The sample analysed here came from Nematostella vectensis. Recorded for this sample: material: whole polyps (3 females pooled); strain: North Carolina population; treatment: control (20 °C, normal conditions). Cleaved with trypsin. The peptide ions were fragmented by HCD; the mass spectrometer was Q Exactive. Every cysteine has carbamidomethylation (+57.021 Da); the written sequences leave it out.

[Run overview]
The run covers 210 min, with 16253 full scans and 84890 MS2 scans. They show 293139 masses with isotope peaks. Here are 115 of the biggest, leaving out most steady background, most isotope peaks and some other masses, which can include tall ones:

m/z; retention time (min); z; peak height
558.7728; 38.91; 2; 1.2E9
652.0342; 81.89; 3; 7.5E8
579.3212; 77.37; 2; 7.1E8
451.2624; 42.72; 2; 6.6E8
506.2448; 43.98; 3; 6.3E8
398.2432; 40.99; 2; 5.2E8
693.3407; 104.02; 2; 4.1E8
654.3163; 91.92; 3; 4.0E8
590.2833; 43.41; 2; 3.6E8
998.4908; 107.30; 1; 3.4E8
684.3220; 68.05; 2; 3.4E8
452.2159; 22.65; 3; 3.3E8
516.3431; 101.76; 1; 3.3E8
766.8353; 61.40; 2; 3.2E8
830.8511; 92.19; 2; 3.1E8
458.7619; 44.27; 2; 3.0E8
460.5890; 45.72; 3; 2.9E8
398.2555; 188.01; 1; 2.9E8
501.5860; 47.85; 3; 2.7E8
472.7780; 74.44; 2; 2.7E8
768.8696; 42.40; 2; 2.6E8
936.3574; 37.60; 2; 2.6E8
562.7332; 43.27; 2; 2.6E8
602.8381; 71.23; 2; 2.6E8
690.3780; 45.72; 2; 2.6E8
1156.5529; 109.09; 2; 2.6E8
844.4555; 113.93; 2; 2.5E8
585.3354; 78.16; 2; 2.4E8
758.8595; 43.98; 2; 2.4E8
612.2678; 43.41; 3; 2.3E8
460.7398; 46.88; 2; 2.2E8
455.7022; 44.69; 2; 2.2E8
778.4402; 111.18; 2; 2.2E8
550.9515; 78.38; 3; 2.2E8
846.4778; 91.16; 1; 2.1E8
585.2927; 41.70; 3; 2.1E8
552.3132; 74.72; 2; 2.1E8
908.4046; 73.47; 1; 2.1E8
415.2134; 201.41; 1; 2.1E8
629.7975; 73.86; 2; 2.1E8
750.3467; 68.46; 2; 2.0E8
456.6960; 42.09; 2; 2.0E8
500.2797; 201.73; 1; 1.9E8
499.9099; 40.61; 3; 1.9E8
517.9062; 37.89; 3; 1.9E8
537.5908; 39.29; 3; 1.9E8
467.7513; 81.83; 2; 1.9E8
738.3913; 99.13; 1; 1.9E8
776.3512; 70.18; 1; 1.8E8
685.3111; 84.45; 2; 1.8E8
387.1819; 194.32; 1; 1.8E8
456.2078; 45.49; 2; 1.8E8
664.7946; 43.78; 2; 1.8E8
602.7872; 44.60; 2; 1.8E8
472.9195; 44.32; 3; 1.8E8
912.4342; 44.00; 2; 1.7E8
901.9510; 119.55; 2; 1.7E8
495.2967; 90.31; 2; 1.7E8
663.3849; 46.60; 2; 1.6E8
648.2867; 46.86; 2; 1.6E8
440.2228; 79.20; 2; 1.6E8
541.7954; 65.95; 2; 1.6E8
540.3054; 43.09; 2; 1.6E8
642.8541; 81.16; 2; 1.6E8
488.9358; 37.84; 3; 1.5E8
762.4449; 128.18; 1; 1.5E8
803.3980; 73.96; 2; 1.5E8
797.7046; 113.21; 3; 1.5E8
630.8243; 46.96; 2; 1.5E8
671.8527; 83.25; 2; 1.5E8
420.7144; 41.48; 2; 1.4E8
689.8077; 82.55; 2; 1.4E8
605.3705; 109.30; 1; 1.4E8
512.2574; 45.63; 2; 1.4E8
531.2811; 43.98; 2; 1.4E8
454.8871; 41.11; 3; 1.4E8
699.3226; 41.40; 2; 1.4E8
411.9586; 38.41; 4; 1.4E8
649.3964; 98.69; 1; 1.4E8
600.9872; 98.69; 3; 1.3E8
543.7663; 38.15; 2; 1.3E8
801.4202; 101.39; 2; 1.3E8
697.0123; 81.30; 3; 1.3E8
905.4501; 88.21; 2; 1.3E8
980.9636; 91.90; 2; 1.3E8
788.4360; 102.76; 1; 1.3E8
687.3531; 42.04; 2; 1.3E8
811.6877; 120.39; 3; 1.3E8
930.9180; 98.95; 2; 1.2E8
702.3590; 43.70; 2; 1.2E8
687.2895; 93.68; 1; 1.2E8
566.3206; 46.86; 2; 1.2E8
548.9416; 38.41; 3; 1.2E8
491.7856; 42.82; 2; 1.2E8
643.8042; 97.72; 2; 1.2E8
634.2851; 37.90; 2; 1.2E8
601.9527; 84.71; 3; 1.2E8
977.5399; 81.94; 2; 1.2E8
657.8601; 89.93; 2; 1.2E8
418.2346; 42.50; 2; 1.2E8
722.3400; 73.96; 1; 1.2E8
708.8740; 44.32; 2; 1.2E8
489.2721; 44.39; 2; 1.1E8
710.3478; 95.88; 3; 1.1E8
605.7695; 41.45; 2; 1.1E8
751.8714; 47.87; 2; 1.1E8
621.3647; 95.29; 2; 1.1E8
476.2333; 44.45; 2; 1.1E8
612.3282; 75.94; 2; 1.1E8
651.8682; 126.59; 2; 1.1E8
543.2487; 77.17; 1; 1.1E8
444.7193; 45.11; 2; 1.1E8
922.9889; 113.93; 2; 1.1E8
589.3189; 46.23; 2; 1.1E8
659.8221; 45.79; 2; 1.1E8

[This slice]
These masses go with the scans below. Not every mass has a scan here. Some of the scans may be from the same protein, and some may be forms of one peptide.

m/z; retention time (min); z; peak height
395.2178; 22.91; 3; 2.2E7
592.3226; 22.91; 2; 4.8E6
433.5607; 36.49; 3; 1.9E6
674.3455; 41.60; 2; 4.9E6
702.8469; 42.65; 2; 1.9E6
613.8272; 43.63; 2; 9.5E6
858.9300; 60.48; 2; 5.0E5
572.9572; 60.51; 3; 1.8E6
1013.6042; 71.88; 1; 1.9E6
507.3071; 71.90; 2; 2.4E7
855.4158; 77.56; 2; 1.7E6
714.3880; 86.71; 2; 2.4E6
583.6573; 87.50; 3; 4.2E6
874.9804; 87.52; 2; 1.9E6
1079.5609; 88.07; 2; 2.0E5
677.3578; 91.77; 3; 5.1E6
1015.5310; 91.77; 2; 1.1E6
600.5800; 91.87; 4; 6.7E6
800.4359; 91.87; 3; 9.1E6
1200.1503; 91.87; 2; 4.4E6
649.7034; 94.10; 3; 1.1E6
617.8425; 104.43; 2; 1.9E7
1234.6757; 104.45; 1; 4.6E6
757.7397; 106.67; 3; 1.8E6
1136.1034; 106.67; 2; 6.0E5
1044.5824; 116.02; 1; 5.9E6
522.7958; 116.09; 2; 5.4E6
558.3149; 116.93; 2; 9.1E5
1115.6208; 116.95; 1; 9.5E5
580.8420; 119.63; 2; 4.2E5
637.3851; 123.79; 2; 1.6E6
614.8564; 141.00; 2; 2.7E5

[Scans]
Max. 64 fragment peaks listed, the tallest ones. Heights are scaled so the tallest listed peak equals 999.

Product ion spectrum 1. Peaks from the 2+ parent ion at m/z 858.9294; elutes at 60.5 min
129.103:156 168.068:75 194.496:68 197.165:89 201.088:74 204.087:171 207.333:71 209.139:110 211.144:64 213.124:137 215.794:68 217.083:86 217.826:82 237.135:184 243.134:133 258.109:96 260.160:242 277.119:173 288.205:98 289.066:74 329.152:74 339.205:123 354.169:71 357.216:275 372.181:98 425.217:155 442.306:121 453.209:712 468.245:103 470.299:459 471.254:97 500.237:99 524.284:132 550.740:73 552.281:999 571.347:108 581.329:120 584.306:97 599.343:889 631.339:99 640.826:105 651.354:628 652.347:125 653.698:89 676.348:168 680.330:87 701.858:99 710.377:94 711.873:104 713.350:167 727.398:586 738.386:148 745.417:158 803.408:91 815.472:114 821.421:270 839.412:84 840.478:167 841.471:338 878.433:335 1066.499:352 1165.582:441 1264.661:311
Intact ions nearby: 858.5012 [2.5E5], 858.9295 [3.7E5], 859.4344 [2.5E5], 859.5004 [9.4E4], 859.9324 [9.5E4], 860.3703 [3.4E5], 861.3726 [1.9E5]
Assigned peaks:
y6 680.330
y8 878.433
y10 1066.499
y11 1165.582
y12 1264.661
b2 217.083
b4 453.209
b5 552.281
b6 651.354
b7 738.386
b8 839.412
b12 2+ 640.826
b13 2+ 676.348
b14 2+ 711.873
y2-H2O 277.119
b8-H2O 821.421
a4 425.217
a5 524.284
internal AE 201.088
internal VH-CO 209.139
internal VH 237.135
internal DAA 258.109
internal PTKDAA 584.306
Best match: SEVHVVSTPTKDAAEF
ID confidence: 0.99

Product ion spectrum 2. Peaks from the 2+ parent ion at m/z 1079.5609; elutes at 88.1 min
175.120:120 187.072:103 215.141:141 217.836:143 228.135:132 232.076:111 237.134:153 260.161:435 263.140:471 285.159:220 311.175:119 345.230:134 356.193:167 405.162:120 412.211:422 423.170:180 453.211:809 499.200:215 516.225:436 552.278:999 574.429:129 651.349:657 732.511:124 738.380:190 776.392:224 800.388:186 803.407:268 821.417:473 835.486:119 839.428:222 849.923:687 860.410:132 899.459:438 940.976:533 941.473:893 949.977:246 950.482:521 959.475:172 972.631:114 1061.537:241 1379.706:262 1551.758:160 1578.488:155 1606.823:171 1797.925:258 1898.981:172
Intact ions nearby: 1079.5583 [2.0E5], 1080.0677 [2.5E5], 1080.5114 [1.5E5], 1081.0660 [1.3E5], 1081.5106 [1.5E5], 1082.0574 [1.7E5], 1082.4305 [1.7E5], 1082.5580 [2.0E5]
Against scan 1, the neutral mass is about 441.26 Da heavier. Shared peaks include that scan's b4, b5, b6, b7 and b8. Moved by the same mass: scan 1's y11 to 1606.823 (y15 here).
Assigned peaks:
y2 260.161
y15 1606.823
b4 453.211
b5 552.278
b6 651.349
b7 738.380
b8 839.428
b15 1551.758
b15 2+ 776.392
b16 2+ 849.923
b17 1797.925
b17 2+ 899.459
b18 1898.981
b18 2+ 949.977
b8-H2O 821.417
b18-H2O 2+ 940.976
b18-NH3 2+ 941.473
internal DA 187.072
internal TI 215.141
internal VH 237.134
b18 2+ isotope 950.482
Best match: SEVHVVSTPTKDAAEFVTIQ
ID confidence: 0.90

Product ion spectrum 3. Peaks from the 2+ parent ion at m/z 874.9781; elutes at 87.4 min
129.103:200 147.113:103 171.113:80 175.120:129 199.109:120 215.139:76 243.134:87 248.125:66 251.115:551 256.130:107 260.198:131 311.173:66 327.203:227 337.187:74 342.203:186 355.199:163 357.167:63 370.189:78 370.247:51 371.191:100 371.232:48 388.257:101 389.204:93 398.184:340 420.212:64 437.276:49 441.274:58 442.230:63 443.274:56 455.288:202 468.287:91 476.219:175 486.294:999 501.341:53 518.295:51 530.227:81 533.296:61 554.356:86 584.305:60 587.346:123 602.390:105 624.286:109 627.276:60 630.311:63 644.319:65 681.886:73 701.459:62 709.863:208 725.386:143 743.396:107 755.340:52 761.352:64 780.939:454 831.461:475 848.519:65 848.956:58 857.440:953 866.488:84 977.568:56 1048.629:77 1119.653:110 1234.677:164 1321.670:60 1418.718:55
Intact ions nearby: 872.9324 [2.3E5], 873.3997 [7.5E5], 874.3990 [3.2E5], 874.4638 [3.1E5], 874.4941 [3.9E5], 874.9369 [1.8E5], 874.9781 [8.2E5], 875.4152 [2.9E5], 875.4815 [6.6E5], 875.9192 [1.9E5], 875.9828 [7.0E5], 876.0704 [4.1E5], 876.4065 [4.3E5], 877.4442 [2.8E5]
Assigned peaks:
y1 147.113
y2 260.198
y3 388.257
y4 501.341
y5 602.390
y6 701.459
y7 848.519
y8 977.568
y10 1119.653
y11 1234.677
y12 2+ 681.886
y14 2+ 780.939
y15 2+ 831.461
b6 630.311
y1-H2O 129.103
y3-H2O 370.247
y3-NH3 371.232
internal PTK 327.203
internal PTKD 442.230
internal PTKDAA 584.305
Best match: STPTKDAAEFVTIQLK
ID confidence: 0.99

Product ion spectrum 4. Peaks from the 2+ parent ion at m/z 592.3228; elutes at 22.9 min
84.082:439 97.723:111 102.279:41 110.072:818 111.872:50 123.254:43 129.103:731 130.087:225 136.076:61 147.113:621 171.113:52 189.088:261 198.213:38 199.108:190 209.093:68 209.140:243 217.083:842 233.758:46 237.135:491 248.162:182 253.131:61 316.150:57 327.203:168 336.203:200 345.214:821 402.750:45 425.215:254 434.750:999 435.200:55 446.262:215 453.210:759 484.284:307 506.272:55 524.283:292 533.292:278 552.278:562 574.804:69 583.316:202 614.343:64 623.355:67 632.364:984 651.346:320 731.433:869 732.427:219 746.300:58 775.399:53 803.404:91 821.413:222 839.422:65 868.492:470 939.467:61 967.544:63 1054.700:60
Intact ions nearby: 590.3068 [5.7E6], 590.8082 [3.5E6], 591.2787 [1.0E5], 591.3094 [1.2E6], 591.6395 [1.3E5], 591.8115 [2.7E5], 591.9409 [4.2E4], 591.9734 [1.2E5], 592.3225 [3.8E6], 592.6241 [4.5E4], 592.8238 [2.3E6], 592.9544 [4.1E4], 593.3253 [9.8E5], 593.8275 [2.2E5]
Compared with scan 1, the neutral mass is about 533.21 Da lighter. Shared peaks include that scan's b2, b4, b5, b6 and b8. Moved by the same mass: scan 1's y6 to 147.113 (y1 here), y8 to 345.214 (y3 here), y10 to 533.292 (y5 here), y11 to 632.364 (y6 here), y12 to 731.433 (y7 here).
Assigned peaks:
y1 147.113
y2 248.162
y3 345.214
y4 446.262
y5 533.292
y6 632.364
y7 731.433
y8 868.492
y8 2+ 434.750
y9 2+ 484.284
b2 217.083
b3 316.150
b4 453.210
b5 552.278
b6 651.346
b8 839.422
y1-H2O 129.103
y1-NH3 130.087
y3-H2O 327.203
b4-H2O 435.200
b8-H2O 821.413
a2 189.088
a4 425.215
a5 524.283
a6 623.355
precursor-H2O 2+ 583.316
internal TP-CO 171.113
internal TP 199.108
internal VH-CO 209.140
internal VH 237.135
internal VHV 336.203
immonium K-NH3 84.082
immonium H 110.072
Best match: SEVHVVSTPTK
ID confidence: 0.99

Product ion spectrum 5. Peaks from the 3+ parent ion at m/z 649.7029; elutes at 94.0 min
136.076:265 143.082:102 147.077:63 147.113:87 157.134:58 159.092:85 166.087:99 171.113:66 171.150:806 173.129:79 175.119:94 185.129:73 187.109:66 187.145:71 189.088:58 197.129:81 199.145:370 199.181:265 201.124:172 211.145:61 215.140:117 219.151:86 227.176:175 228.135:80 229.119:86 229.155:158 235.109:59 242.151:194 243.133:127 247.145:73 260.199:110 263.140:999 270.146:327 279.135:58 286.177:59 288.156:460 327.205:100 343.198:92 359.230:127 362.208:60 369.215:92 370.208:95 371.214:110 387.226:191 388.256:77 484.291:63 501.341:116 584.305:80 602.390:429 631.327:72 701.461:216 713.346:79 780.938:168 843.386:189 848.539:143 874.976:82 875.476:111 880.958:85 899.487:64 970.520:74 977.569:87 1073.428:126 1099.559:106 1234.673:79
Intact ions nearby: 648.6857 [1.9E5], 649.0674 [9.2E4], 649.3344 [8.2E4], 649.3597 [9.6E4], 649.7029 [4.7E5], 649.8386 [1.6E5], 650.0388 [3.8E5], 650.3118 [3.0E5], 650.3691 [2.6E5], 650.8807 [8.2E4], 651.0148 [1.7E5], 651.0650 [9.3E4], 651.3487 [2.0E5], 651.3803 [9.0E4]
Compared with scan 3, the neutral mass is about 198.15 Da heavier. The peaks in common include that scan's y2, y3, y4, y5, y6, y8, y11 and y14 2+.
Assigned peaks:
y1 147.113
y2 260.199
y3 388.256
y4 501.341
y5 602.390
y6 701.461
y8 977.569
y11 1234.673
y14 2+ 780.938
y16 2+ 874.976
b2 199.145
b3 286.177
b4 387.226
b9 899.487
b10 970.520
b11 1099.559
b4-H2O 369.215
a2 171.150
a4 359.230
internal VST-H2O 270.146
internal VST 288.156
internal PTK 327.205
internal TIQ 343.198
internal PTKDAA 584.305
y16 2+ isotope 875.476
Best match: VVSTPTKDAAEFVTIQLK
ID confidence: 0.99

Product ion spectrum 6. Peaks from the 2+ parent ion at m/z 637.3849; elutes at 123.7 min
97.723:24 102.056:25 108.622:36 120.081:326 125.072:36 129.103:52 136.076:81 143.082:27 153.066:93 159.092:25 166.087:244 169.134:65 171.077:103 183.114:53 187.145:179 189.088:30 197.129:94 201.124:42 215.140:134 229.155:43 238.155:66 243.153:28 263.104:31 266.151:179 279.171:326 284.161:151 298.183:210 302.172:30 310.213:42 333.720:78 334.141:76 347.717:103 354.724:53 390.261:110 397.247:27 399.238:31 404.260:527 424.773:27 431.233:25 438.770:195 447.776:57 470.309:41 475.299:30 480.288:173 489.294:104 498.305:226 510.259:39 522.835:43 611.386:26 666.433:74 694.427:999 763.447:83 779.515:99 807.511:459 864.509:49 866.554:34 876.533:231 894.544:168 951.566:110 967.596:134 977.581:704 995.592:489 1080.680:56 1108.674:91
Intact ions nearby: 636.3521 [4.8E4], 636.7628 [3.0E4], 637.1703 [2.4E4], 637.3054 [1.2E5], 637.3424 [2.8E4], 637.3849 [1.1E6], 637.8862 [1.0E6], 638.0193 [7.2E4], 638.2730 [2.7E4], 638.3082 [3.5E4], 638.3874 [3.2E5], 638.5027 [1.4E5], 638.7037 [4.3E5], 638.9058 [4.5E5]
Assigned peaks:
y1 166.087
y2 279.171
b3 399.238
b4 498.305
b5 2+ 298.183
b6 694.427
b6 2+ 347.717
b7 807.511
b7 2+ 404.260
b8 894.544
b8 2+ 447.776
b9 995.592
b10 1108.674
b8-H2O 876.533
b8-H2O 2+ 438.770
b9-H2O 977.581
b9-H2O 2+ 489.294
a4 470.309
a6 666.433
a7 779.515
a8 866.554
a9 967.596
a10 1080.680
internal VP-CO 169.134
internal ST-H2O 171.077
internal LS-H2O 183.114
internal TL-CO 187.145
internal ST 189.088
internal VP 197.129
internal LS 201.124
internal TL 215.140
internal LST-H2O 284.161
internal LST 302.172
internal PVL 310.213
internal PVLS 397.247
immonium E 102.056
immonium F 120.081
Best match: LREVPVLSTLF
ID confidence: 0.99

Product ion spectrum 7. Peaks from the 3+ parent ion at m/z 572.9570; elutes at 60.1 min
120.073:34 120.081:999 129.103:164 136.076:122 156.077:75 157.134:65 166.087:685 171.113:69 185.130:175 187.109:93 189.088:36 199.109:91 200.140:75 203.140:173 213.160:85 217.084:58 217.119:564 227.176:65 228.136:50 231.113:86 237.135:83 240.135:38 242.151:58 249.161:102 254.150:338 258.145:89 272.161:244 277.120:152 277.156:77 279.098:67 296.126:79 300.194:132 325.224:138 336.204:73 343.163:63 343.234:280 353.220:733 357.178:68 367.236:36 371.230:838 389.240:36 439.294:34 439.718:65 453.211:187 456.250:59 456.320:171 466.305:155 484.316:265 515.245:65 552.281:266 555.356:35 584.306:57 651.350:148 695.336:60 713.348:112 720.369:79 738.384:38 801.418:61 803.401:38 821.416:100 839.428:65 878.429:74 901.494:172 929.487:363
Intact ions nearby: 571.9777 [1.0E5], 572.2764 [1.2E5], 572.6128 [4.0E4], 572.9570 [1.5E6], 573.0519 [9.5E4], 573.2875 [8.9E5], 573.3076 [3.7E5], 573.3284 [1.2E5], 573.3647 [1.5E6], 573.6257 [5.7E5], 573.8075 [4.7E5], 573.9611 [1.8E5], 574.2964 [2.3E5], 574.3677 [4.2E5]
The same neutral mass as scan 1, at another charge and at about the same time. Recurring here: that scan's b2, b4, b5, b6, b7, b8 and y8.
Assigned peaks:
y1 166.087
y8 878.429
y8 2+ 439.718
b2 217.084
b4 453.211
b5 552.281
b6 651.350
b7 738.384
b8 839.428
y2-H2O 277.120
b7-H2O 720.369
b8-H2O 821.416
a2 189.088
internal VHV 336.204
internal PTKDAA 584.306
immonium F 120.081
Best match: SEVHVVSTPTKDAAEF
ID confidence: 0.90

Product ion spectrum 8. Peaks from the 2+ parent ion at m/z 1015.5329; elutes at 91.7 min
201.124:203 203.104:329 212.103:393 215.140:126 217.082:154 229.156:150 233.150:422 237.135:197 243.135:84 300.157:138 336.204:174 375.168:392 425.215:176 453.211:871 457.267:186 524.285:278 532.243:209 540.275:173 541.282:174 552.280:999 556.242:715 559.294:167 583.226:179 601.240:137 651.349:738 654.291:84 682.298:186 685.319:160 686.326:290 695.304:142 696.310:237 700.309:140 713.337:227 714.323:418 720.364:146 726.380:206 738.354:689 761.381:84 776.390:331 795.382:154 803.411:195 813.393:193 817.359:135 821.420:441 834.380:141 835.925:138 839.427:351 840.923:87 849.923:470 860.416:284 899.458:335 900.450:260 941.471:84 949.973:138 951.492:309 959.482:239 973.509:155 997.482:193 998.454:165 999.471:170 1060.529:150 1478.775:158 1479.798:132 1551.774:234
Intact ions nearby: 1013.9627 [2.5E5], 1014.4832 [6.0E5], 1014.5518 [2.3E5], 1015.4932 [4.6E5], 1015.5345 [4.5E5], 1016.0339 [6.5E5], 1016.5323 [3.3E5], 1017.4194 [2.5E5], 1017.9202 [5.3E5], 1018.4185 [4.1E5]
Compared with scan 2, the neutral mass is about 128.06 Da lighter. The peaks in common include scan 2's b5, b6, b8, b15, b15 2+, b16 2+, b17 2+ and b18 2+. Shifted by that mass: that scan's y15 to 1478.775 (y14 here).
Assigned peaks:
y2 233.150
y14 1478.775
b2 217.082
b4 453.211
b5 552.280
b6 651.349
b8 839.427
b15 1551.774
b15 2+ 776.390
b16 2+ 849.923
b17 2+ 899.458
b18 2+ 949.973
y2-H2O 215.140
b7-H2O 720.364
b8-H2O 821.420
b16-H2O 2+ 840.923
b18-NH3 2+ 941.471
a4 425.215
a5 524.285
internal TPT 300.157
internal VHV 336.204
Best match: SEVHVVSTPTKDAAEFVTI
ID confidence: 0.99

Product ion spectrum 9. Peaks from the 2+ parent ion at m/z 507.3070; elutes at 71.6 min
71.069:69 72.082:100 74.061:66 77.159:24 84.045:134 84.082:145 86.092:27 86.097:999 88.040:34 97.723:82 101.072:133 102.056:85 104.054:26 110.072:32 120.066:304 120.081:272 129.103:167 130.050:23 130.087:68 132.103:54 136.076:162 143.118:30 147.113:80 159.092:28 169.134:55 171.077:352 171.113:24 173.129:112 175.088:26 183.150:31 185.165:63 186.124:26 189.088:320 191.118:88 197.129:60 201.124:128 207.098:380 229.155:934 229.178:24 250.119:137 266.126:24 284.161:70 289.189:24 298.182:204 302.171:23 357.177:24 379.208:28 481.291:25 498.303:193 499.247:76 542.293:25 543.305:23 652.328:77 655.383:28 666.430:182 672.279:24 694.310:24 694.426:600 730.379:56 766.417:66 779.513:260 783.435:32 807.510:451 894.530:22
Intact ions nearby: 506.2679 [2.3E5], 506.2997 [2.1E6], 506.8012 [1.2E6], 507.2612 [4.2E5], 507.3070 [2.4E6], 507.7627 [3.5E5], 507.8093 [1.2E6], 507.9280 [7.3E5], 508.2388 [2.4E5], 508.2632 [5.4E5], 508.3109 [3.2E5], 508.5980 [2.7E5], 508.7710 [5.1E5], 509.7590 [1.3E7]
Compared with scan 6, this peptide measures about 260.16 Da lighter. The peaks in common include that scan's b4, b5 2+, b6 and b7.
Assigned peaks:
y1 120.066
y2 207.098
b4 498.303
b5 2+ 298.182
b6 694.426
b7 807.510
y1-H2O 102.056
y2-H2O 189.088
y3-H2O 302.171
a6 666.430
a7 779.513
internal VP-CO 169.134
internal LS-CO 173.129
internal VP 197.129
internal LS 201.124
immonium V 72.082
immonium T 74.061
immonium E-H2O 84.045
immonium L/I 86.097
Best match: LREVPVLST
ID confidence: 0.99

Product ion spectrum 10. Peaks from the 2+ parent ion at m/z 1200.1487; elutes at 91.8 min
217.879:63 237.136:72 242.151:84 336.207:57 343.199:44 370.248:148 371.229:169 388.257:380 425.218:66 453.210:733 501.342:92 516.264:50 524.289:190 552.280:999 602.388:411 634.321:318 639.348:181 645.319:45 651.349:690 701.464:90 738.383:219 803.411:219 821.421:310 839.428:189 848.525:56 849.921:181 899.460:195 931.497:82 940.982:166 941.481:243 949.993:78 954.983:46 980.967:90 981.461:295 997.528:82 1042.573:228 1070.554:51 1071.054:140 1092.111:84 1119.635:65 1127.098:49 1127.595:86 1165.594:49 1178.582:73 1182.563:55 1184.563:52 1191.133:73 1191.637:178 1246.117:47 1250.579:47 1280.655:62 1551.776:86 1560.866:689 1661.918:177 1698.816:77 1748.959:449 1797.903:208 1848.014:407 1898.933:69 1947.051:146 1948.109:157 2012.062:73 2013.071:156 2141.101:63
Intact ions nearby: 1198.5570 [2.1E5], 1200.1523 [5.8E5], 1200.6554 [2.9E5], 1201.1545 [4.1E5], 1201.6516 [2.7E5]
Against scan 2, this peptide measures about 241.18 Da heavier. The peaks in common include that scan's b6, b7, b8, b15, b16 2+, b17, b17 2+ and b18 2+. Moved by the same mass: that scan's y2 to 501.342 (y4 here), y15 to 1848.014 (y17 here).
Assigned peaks:
y3 388.257
y4 501.342
y5 602.388
y6 701.464
y7 848.525
y10 1119.635
y14 1560.866
y15 1661.918
y16 1748.959
y17 1848.014
y19 2+ 1042.573
y20 2+ 1092.111
b4 453.210
b5 552.280
b6 651.349
b7 738.383
b8 839.428
b12 1280.655
b15 1551.776
b16 1698.816
b16 2+ 849.921
b17 1797.903
b17 2+ 899.460
b18 1898.933
b18 2+ 949.993
b19 2012.062
b20 2+ 1070.554
b21 2+ 1127.098
y3-H2O 370.248
y3-NH3 371.229
b8-H2O 821.421
b18-H2O 2+ 940.982
b18-NH3 2+ 941.481
b19-H2O 2+ 997.528
a4 425.218
precursor-H2O 2+ 1191.133
precursor-NH3 2+ 1191.637
internal VH 237.136
internal IQ 242.151
internal VHV 336.207
internal TIQ 343.199
b21 2+ isotope 1127.595
b19 isotope 2013.071
Best match: SEVHVVSTPTKDAAEFVTIQLK
ID confidence: 0.99

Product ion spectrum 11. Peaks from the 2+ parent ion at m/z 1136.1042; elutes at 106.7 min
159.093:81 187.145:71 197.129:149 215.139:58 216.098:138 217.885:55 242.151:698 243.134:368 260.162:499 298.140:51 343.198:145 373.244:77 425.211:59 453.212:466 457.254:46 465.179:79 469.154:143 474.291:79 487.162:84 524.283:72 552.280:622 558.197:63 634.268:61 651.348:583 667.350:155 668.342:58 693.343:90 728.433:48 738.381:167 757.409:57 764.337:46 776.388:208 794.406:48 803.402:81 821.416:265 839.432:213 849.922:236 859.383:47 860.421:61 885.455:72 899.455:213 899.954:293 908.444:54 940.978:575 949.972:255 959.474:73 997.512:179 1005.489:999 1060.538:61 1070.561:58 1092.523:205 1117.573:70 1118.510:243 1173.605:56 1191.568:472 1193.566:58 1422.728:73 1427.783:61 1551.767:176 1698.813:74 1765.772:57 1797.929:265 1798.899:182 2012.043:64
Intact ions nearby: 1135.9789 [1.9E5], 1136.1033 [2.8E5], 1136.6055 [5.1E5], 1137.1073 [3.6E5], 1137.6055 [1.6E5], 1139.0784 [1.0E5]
Compared with scan 2, the neutral mass is about 113.09 Da heavier. Shared peaks include scan 2's b7, b8, b15, b15 2+, b16 2+, b17, b17 2+ and b18 2+. Moved by the same mass: scan 2's b18 to 2012.043 (b19 here), y2 to 373.244 (y3 here).
Assigned peaks:
y2 260.162
y3 373.244
y4 474.291
b4 453.212
b5 552.280
b6 651.348
b7 738.381
b8 839.432
b14 1422.728
b15 1551.767
b15 2+ 776.388
b16 1698.813
b16 2+ 849.922
b17 1797.929
b17 2+ 899.455
b18 2+ 949.972
b19 2012.043
b20 2+ 1070.561
y2-H2O 242.151
y2-NH3 243.134
b3-H2O 298.140
b8-H2O 821.416
b13-H2O 2+ 667.350
b18-H2O 2+ 940.978
b19-H2O 2+ 997.512
a5 524.283
internal TI-CO 187.145
internal TI-H2O 197.129
internal TI 215.139
internal TIQ 343.198
b17 2+ isotope 899.954
Best match: SEVHVVSTPTKDAAEFVTIQL
ID confidence: 0.99

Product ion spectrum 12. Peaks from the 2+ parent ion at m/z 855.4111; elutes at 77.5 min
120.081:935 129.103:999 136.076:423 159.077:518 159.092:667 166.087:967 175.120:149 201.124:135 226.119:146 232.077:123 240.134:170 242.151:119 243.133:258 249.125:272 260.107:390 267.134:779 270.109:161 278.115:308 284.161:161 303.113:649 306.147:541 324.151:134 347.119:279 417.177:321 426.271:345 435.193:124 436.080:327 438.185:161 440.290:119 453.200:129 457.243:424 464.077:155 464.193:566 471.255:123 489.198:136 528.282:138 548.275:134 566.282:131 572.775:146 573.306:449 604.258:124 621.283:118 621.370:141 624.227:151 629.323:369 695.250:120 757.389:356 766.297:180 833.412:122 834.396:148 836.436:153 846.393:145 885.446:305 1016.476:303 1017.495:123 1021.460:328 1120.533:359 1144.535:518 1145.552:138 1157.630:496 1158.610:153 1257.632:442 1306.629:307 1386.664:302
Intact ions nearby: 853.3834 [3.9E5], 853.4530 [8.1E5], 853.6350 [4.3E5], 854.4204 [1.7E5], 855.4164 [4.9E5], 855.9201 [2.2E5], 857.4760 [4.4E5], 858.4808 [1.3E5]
Assigned peaks:
y1 166.087
y2 267.134
y3 324.151
y4 453.200
y5 566.282
b4 471.255
b6 629.323
b7 757.389
b8 885.446
b9 1016.476
b10 1144.535
b10 2+ 572.775
b11 1257.632
b12 1386.664
y2-H2O 249.125
y3-H2O 306.147
y4-H2O 435.193
y5-H2O 548.275
precursor-H2O 2+ 846.393
immonium F 120.081
Best match: VKENSAQQMQIEGTF
ID confidence: 0.90

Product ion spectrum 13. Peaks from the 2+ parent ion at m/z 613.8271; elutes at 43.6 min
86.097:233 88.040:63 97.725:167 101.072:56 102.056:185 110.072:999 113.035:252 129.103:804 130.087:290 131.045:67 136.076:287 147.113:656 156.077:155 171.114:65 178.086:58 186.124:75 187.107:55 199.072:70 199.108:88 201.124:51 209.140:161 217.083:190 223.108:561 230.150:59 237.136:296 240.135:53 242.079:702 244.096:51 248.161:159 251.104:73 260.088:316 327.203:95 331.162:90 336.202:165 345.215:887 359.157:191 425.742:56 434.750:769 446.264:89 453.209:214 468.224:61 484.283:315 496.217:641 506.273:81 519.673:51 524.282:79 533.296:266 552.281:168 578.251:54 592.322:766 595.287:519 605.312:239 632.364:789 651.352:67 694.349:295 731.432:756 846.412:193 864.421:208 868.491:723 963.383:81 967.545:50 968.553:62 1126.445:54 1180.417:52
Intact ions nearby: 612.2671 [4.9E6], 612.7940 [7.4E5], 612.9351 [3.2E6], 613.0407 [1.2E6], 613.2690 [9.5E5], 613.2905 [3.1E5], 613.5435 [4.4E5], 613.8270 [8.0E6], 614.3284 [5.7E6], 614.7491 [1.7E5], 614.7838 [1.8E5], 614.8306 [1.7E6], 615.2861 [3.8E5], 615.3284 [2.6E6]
Compared with scan 4, this peptide measures about 43.01 Da heavier. Recurring here: scan 4's y3, y4, y5, y6, y7, y8, y8 2+ and y9 2+. Shifted by that mass: that scan's b2 to 260.088, b3 to 359.157, b4 to 496.217, b5 to 595.287, b6 to 694.349.
Assigned peaks:
y1 147.113
y2 248.161
y3 345.215
y4 446.264
y5 533.296
y6 632.364
y7 731.432
y8 868.491
y8 2+ 434.750
y9 2+ 484.283
b1 131.045
b2 260.088
b3 359.157
b4 496.217
b5 595.287
b6 694.349
y1-H2O 129.103
y1-NH3 130.087
y2-H2O 230.150
y3-H2O 327.203
y8-H2O 2+ 425.742
b2-H2O 242.079
b8-H2O 864.421
a3 331.162
a4 468.224
precursor-NH3 2+ 605.312
internal TP-CO 171.114
internal VS 187.107
internal TP 199.108
internal VH-CO 209.140
internal VH 237.136
internal VHV 336.202
immonium E 102.056
immonium H 110.072
Best match: [Carbamyl]-SEVHVVSTPTK
ID confidence: 0.90

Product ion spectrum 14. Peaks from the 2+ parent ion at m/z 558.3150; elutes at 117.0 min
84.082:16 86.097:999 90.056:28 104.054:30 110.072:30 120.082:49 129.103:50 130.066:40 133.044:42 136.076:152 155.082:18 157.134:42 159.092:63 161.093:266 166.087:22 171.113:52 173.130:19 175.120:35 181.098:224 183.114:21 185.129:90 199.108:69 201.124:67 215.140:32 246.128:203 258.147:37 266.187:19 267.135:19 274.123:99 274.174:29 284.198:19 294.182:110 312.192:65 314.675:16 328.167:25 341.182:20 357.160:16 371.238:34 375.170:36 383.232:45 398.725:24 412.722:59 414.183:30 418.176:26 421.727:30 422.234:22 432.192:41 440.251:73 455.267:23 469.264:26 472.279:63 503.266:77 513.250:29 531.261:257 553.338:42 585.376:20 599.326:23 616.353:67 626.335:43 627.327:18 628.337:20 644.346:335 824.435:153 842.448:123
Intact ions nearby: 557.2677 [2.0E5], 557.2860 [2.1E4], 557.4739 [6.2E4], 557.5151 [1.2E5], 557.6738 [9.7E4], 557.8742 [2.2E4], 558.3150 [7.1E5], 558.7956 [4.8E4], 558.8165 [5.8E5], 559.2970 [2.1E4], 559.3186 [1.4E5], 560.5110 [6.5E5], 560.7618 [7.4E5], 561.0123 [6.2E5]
Assigned peaks:
y1 90.056
y2 161.093
y3 274.174
y5 472.279
b2 274.123
b3 375.170
b4 432.192
b5 531.261
b6 644.346
b8 842.448
b3-H2O 357.160
b4-H2O 414.183
b5-H2O 513.250
b6-H2O 626.335
b8-H2O 824.435
a1 133.044
a2 246.128
a5 503.266
a6 616.353
internal LA-CO 157.134
internal PT-CO 171.113
internal PT-H2O 181.098
internal LA 185.129
internal PT 199.108
internal IT 215.140
internal TGV 258.147
internal LPT-H2O 294.182
internal LPT 312.192
internal PTLA 383.232
immonium L/I 86.097
Best match: CITGVLPTLAA
ID confidence: 0.99

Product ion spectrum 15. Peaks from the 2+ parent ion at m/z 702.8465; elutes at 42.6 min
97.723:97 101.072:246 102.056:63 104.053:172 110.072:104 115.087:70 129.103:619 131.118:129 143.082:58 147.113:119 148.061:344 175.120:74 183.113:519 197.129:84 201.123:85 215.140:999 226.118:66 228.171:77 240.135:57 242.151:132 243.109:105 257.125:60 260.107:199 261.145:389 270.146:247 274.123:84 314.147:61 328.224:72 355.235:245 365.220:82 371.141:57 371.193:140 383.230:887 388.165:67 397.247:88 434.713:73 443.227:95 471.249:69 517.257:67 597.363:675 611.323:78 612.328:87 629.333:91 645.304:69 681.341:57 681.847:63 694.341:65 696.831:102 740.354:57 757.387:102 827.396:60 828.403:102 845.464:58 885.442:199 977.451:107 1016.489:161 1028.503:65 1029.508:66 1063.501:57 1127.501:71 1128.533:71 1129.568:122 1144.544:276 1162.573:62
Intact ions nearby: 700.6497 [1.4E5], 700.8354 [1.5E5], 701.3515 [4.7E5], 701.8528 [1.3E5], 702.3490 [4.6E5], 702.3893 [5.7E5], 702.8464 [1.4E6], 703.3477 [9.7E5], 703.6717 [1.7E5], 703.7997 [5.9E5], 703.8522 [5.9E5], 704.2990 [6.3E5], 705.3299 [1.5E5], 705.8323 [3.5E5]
Compared with scan 12, the neutral mass is about 305.13 Da lighter. Recurring here: scan 12's b6, b7, b8, b9 and b10. Moved by the same mass: scan 12's y5 to 261.145 (y2 here).
Assigned peaks:
y1 148.061
y2 261.145
b2 228.171
b6 629.333
b7 757.387
b8 885.442
b8 2+ 443.227
b9 1016.489
b10 1144.544
y3-H2O 371.193
b6-H2O 611.323
b7-NH3 740.354
b8-NH3 2+ 434.713
internal QQM 388.165
immonium Q 101.072
immonium E 102.056
immonium M 104.053
Best match: VKENSAQQMQIE
ID confidence: 0.98

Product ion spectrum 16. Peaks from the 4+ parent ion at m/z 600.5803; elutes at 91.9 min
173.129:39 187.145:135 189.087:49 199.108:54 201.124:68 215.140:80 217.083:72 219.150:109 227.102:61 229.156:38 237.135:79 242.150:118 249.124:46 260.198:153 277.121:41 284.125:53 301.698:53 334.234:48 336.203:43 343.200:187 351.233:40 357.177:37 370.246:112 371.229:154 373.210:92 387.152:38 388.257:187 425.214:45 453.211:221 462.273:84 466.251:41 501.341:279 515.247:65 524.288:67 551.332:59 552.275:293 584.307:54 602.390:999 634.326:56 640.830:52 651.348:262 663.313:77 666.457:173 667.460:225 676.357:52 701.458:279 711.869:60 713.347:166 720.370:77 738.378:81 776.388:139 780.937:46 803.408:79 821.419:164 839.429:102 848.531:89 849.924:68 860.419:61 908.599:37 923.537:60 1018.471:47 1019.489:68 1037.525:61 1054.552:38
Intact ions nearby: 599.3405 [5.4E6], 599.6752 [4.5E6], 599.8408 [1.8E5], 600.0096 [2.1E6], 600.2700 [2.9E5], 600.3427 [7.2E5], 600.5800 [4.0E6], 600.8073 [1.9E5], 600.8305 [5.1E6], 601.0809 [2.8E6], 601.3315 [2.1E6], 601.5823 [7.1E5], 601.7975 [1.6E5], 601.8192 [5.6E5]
The same neutral mass as scan 10, at another charge and at about the same time. The peaks in common include scan 10's b7, b8, b16 2+, y3, y4, y5, y6 and y7.
Assigned peaks:
y2 260.198
y3 388.257
y4 501.341
y5 602.390
y5 2+ 301.698
y6 701.458
y6 2+ 351.233
y7 848.531
y14 2+ 780.937
b2 217.083
b4 453.211
b5 552.275
b6 651.348
b7 738.378
b8 839.429
b10 1037.525
b12 2+ 640.830
b14 2+ 711.869
b15 2+ 776.388
b16 2+ 849.924
y3-H2O 370.246
y3-NH3 371.229
b7-H2O 720.370
b8-H2O 821.419
a2 189.087
a4 425.214
a5 524.288
internal VT-CO 173.129
internal TI-CO 187.145
internal TP 199.108
internal VT 201.124
internal TI 215.140
internal VH 237.135
internal IQ 242.150
internal EF-CO 249.124
internal EF 277.121
internal VHV 336.203
internal TIQ 343.200
internal DAAE 387.152
internal PTKDAA 584.307
Best match: SEVHVVSTPTKDAAEFVTIQLK
ID confidence: 0.99

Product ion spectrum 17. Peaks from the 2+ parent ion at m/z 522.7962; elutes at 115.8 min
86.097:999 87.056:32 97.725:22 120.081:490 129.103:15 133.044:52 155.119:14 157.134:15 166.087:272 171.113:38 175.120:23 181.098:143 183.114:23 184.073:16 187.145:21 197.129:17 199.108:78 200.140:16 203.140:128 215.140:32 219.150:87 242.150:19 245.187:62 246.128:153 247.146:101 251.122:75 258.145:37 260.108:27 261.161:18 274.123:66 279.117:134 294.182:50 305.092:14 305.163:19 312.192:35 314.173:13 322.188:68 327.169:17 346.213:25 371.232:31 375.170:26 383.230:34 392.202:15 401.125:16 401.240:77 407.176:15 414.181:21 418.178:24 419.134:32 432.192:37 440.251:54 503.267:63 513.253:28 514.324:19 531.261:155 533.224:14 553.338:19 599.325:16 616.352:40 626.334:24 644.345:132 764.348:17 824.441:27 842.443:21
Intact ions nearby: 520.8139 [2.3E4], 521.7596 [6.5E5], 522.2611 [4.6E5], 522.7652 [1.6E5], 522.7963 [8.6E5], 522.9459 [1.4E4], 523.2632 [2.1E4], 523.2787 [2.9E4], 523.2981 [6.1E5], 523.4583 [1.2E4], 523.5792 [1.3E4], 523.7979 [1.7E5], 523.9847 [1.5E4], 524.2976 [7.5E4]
Against scan 14, the neutral mass is about 71.04 Da lighter. Shared peaks include scan 14's b2, b3, b4, b5, b6 and b8. Moved by the same mass: that scan's y3 to 203.140 (y2 here), y5 to 401.240 (y4 here).
Assigned peaks:
y2 203.140
y4 401.240
y5 514.324
b2 274.123
b3 375.170
b4 432.192
b5 531.261
b6 644.345
b8 842.443
y4-H2O 383.230
b4-H2O 414.181
b5-H2O 513.253
b6-H2O 626.334
b8-H2O 824.441
a1 133.044
a2 246.128
a5 503.267
a6 616.352
internal PT-CO 171.113
internal PT-H2O 181.098
internal IT-CO 187.145
internal IT-H2O 197.129
internal PT 199.108
internal IT 215.140
internal TGV 258.145
internal LPT-H2O 294.182
internal LPT 312.192
internal ITGV 371.232
immonium L/I 86.097
Best match: CITGVLPTLA
ID confidence: 0.99

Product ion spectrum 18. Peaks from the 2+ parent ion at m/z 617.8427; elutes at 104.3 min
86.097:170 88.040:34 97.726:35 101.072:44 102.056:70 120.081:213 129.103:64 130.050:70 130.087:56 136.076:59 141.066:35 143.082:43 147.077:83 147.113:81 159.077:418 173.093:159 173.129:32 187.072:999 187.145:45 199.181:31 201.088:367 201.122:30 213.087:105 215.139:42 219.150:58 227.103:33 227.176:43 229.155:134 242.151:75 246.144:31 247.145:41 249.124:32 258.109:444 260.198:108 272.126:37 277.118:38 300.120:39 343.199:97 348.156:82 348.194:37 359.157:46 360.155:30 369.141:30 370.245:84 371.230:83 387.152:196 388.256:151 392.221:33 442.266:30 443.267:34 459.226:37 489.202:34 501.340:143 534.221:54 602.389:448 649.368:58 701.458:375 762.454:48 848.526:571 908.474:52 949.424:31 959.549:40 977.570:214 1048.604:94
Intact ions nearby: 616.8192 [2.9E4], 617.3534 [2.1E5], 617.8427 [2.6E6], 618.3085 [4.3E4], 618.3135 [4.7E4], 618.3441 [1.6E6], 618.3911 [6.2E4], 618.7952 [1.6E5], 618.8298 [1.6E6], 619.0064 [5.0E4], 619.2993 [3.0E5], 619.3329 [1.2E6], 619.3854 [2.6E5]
Compared with scan 3, this peptide measures about 514.27 Da lighter. Shared peaks include scan 3's y1, y2, y3, y4, y5, y6, y7 and y8.
Assigned peaks:
y1 147.113
y2 260.198
y3 388.256
y4 501.340
y5 602.389
y6 701.458
y7 848.526
y8 977.570
y9 1048.604
b2 187.072
b3 258.109
b4 387.152
b5 534.221
y1-H2O 129.103
y1-NH3 130.087
y3-H2O 370.245
y3-NH3 371.230
b4-H2O 369.141
a1 88.040
a2 159.077
a4 359.157
internal AA 143.082
internal AE-CO 173.093
internal VT-CO 173.129
internal TI-CO 187.145
internal AE 201.088
internal VT 201.122
internal TI 215.139
internal FV-CO 219.150
internal IQ 242.151
internal FV 247.145
internal EF-CO 249.124
internal AAE 272.126
internal EF 277.118
internal TIQ 343.199
internal AEF 348.156
internal FVT 348.194
internal VTIQ 442.266
immonium L/I 86.097
immonium Q 101.072
immonium E 102.056
immonium F 120.081
Best match: DAAEFVTIQLK
ID confidence: 0.99

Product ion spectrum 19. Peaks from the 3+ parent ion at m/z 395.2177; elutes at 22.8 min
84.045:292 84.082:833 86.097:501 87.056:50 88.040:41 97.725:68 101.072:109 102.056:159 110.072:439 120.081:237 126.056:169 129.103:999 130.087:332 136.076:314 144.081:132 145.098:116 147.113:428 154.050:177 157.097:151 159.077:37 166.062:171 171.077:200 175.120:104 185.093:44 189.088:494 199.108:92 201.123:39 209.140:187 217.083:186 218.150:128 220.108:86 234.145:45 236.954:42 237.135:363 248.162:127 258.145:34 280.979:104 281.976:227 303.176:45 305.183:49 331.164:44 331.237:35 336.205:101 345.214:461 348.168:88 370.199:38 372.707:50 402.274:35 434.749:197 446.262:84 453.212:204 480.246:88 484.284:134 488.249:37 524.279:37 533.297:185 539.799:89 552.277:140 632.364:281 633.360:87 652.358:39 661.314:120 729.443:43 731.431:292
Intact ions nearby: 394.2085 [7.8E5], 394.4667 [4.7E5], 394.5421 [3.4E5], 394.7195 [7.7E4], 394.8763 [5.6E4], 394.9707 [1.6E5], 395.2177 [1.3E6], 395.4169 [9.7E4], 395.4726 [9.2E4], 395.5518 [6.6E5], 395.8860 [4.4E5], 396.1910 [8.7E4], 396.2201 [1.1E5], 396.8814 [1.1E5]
The same neutral mass as scan 4, at another charge and at about the same time. The peaks in common include that scan's y2, y3, y4, y5, y6, y7, y8 2+ and y9 2+.
Assigned peaks:
y1 147.113
y2 248.162
y3 345.214
y4 446.262
y5 533.297
y6 632.364
y7 731.431
y8 2+ 434.749
y9 2+ 484.284
b2 217.083
b4 453.212
b5 552.277
y1-H2O 129.103
y1-NH3 130.087
y5-H2O 2+ 258.145
y10-H2O 2+ 539.799
a2 189.088
internal VHV 336.205
immonium E-H2O 84.045
immonium K-NH3 84.082
immonium E 102.056
immonium H 110.072
Best match: SEVHVVSTPTK
ID confidence: 0.99

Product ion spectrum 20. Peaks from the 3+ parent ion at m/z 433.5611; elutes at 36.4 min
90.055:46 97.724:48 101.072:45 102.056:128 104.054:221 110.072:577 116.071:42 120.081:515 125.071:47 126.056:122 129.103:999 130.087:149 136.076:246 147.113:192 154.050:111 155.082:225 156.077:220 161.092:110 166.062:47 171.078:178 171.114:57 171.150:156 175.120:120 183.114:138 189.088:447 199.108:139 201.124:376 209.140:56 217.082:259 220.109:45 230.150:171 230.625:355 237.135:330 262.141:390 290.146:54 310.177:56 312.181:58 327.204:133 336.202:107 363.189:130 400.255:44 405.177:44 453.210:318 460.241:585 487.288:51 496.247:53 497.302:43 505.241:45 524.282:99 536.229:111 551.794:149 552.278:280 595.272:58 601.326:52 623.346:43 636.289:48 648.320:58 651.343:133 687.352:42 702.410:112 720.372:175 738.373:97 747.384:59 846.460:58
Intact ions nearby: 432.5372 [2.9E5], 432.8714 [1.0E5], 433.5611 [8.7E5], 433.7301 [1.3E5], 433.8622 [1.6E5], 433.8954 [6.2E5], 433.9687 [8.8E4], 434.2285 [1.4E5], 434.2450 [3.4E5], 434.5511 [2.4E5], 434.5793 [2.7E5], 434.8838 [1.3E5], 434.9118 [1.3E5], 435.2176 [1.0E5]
Against scan 19, this peptide measures about 115.03 Da heavier. Recurring here: scan 19's b2, b4 and b5. Shifted by that mass: that scan's y1 to 262.141 (y2 here), y2 to 363.189 (y3 here), y3 to 460.241 (y4 here), y5 to 648.320 (y6 here), y6 to 747.384 (y7 here).
Assigned peaks:
y2 262.141
y3 363.189
y4 460.241
y4 2+ 230.625
y6 648.320
y7 747.384
y8 846.460
b2 217.082
b4 453.210
b5 552.278
b6 651.343
b7 738.373
b7-H2O 720.372
a2 189.088
a5 524.282
internal PTK 327.204
internal VHV 336.202
immonium E 102.056
immonium H 110.072
Best match: SEVHVVSTPTKD
ID confidence: 0.99

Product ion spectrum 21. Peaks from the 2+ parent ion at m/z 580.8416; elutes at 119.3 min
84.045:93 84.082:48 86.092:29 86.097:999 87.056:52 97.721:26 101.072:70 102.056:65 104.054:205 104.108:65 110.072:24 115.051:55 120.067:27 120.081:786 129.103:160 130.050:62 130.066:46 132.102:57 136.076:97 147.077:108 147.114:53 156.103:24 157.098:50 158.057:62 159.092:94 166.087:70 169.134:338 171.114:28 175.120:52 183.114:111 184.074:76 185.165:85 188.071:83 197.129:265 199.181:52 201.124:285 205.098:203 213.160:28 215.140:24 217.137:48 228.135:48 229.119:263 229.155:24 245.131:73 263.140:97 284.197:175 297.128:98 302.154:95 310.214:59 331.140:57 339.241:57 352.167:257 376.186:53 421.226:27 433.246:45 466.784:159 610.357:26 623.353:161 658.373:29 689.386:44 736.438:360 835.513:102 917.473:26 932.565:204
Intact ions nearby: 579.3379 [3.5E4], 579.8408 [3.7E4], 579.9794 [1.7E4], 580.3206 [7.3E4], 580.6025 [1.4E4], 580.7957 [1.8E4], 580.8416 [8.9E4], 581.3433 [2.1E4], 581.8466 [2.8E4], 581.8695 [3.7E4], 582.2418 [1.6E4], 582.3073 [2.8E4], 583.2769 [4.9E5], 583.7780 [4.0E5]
Assigned peaks:
y1 175.120
y5 623.353
y6 736.438
y7 835.513
y8 932.565
y8 2+ 466.784
b2 229.119
a1 102.056
a2 201.124
internal VP-CO 169.134
internal VL-CO 185.165
internal VP 197.129
internal VL 213.160
internal TL 215.140
internal PVL 310.214
immonium E-H2O 84.045
immonium L/I 86.097
immonium F 120.081
Best match: EVPVLSTLFR
ID confidence: 0.98

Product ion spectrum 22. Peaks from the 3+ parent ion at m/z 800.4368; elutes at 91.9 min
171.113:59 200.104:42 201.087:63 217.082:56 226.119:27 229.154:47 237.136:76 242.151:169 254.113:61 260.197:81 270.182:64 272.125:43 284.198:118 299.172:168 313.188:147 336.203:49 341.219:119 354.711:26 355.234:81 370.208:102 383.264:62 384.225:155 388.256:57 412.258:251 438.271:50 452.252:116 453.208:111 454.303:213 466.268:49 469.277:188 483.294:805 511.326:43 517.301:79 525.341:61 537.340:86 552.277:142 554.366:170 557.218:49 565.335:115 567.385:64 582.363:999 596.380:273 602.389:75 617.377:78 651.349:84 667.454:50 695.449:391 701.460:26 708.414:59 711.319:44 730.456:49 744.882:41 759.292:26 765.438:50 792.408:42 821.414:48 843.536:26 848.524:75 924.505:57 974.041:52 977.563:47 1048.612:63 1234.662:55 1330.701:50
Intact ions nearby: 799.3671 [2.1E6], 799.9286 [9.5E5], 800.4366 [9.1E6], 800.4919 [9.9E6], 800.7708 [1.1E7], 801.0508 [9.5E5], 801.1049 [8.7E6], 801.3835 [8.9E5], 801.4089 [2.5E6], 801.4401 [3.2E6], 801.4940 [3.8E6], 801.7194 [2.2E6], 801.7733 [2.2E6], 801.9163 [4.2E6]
Same neutral mass as scan 16, in a different charge state and at about the same time. The peaks in common include scan 16's b4, b5, b6, y2, y3, y5, y6 and y7.
Assigned peaks:
y2 260.197
y3 388.256
y5 602.389
y6 701.460
y7 848.524
y8 977.563
y9 1048.612
y11 1234.662
y17 2+ 924.505
y18 2+ 974.041
b2 217.082
b4 453.208
b5 552.277
b6 651.349
b8-H2O 821.414
Best match: SEVHVVSTPTKDAAEFVTIQLK
ID confidence: 0.90

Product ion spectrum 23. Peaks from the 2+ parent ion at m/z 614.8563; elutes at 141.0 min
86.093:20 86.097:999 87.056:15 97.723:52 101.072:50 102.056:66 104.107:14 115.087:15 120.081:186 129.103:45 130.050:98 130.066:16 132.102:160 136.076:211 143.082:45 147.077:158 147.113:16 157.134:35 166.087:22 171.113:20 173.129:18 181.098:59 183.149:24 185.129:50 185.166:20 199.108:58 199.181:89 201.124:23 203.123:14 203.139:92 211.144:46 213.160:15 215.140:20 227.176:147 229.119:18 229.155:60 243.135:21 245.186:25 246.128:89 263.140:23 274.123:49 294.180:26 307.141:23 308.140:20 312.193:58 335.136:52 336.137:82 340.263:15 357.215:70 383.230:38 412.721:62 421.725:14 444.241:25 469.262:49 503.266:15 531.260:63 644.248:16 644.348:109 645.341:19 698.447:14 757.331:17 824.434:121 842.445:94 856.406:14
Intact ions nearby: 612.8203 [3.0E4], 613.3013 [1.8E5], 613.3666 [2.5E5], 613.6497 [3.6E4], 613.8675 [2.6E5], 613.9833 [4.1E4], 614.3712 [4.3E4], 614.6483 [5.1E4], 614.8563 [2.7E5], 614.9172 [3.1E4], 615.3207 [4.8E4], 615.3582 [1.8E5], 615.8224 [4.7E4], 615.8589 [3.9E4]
Relative to scan 14, this peptide measures about 113.08 Da heavier. Shared peaks include that scan's b2, b5, b6 and b8. Moved by the same mass: scan 14's y1 to 203.139 (y2 here).
Assigned peaks:
y1 132.102
y2 203.139
y7 698.447
b2 274.123
b5 531.260
b6 644.348
b8 842.445
y2-H2O 185.129
b8-H2O 824.434
a2 246.128
a5 503.266
internal AA-CO 115.087
internal AA 143.082
internal PT-CO 171.113
internal PT-H2O 181.098
internal LP-CO 183.149
internal VL-CO 185.166
internal PT 199.108
internal LP 211.144
internal VL 213.160
internal IT 215.140
internal LPT-H2O 294.180
internal LPT 312.193
internal TLAA 357.215
internal PTLA 383.230
immonium L/I 86.097
Best match: CITGVLPTLAAL
ID confidence: 0.99

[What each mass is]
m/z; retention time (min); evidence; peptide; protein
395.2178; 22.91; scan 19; SEVHVVSTPTK; Vitellogenin (A7S177)
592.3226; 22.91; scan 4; SEVHVVSTPTK; Vitellogenin (A7S177)
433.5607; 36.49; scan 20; SEVHVVSTPTKD; Vitellogenin (A7S177)
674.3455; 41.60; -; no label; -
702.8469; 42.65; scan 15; VKENSAQQMQIE; Vitellogenin (A7S177)
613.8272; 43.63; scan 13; [Carbamyl]-SEVHVVSTPTK; Vitellogenin (A7S177)
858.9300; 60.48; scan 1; SEVHVVSTPTKDAAEF; Vitellogenin (A7S177)
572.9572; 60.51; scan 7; SEVHVVSTPTKDAAEF; Vitellogenin (A7S177)
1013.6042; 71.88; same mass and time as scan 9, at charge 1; LREVPVLST; Vitellogenin (A7S177)
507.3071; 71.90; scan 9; LREVPVLST; Vitellogenin (A7S177)
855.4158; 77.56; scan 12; VKENSAQQMQIEGTF; Vitellogenin (A7S177)
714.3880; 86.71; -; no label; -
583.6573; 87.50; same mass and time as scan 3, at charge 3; STPTKDAAEFVTIQLK; Vitellogenin (A7S177)
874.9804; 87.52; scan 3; STPTKDAAEFVTIQLK; Vitellogenin (A7S177)
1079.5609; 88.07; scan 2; SEVHVVSTPTKDAAEFVTIQ; Vitellogenin (A7S177)
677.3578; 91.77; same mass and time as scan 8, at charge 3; SEVHVVSTPTKDAAEFVTI; Vitellogenin (A7S177)
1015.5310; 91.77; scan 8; SEVHVVSTPTKDAAEFVTI; Vitellogenin (A7S177)
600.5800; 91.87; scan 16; SEVHVVSTPTKDAAEFVTIQLK; Vitellogenin (A7S177)
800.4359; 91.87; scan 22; SEVHVVSTPTKDAAEFVTIQLK; Vitellogenin (A7S177)
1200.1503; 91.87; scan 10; SEVHVVSTPTKDAAEFVTIQLK; Vitellogenin (A7S177)
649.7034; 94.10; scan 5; VVSTPTKDAAEFVTIQLK; Vitellogenin (A7S177)
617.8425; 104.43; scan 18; DAAEFVTIQLK; Vitellogenin (A7S177)
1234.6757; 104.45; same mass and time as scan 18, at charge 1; DAAEFVTIQLK; Vitellogenin (A7S177)
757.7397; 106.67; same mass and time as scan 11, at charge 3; SEVHVVSTPTKDAAEFVTIQL; Vitellogenin (A7S177)
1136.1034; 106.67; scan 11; SEVHVVSTPTKDAAEFVTIQL; Vitellogenin (A7S177)
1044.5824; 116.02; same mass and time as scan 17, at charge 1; CITGVLPTLA; Vitellogenin (A7S177)
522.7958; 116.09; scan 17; CITGVLPTLA; Vitellogenin (A7S177)
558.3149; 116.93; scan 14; CITGVLPTLAA; Vitellogenin (A7S177)
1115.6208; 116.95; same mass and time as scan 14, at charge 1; CITGVLPTLAA; Vitellogenin (A7S177)
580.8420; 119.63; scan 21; EVPVLSTLFR; Vitellogenin (A7S177)
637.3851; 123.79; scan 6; LREVPVLSTLF; Vitellogenin (A7S177)
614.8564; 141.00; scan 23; CITGVLPTLAAL; Vitellogenin (A7S177)

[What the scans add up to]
- Scans 1, 2, 3, 4, 5, 6, 7, 8, 9, 10, 11, 12, 13, 14, 15, 16, 17, 18, 19, 20, 21, 22 and 23: 18 peptides of Vitellogenin (NEMVEDRAFT_v1g205229, A7S177). These scans cover residues 1079-1090 and 1092-1140 of its 1488 residues.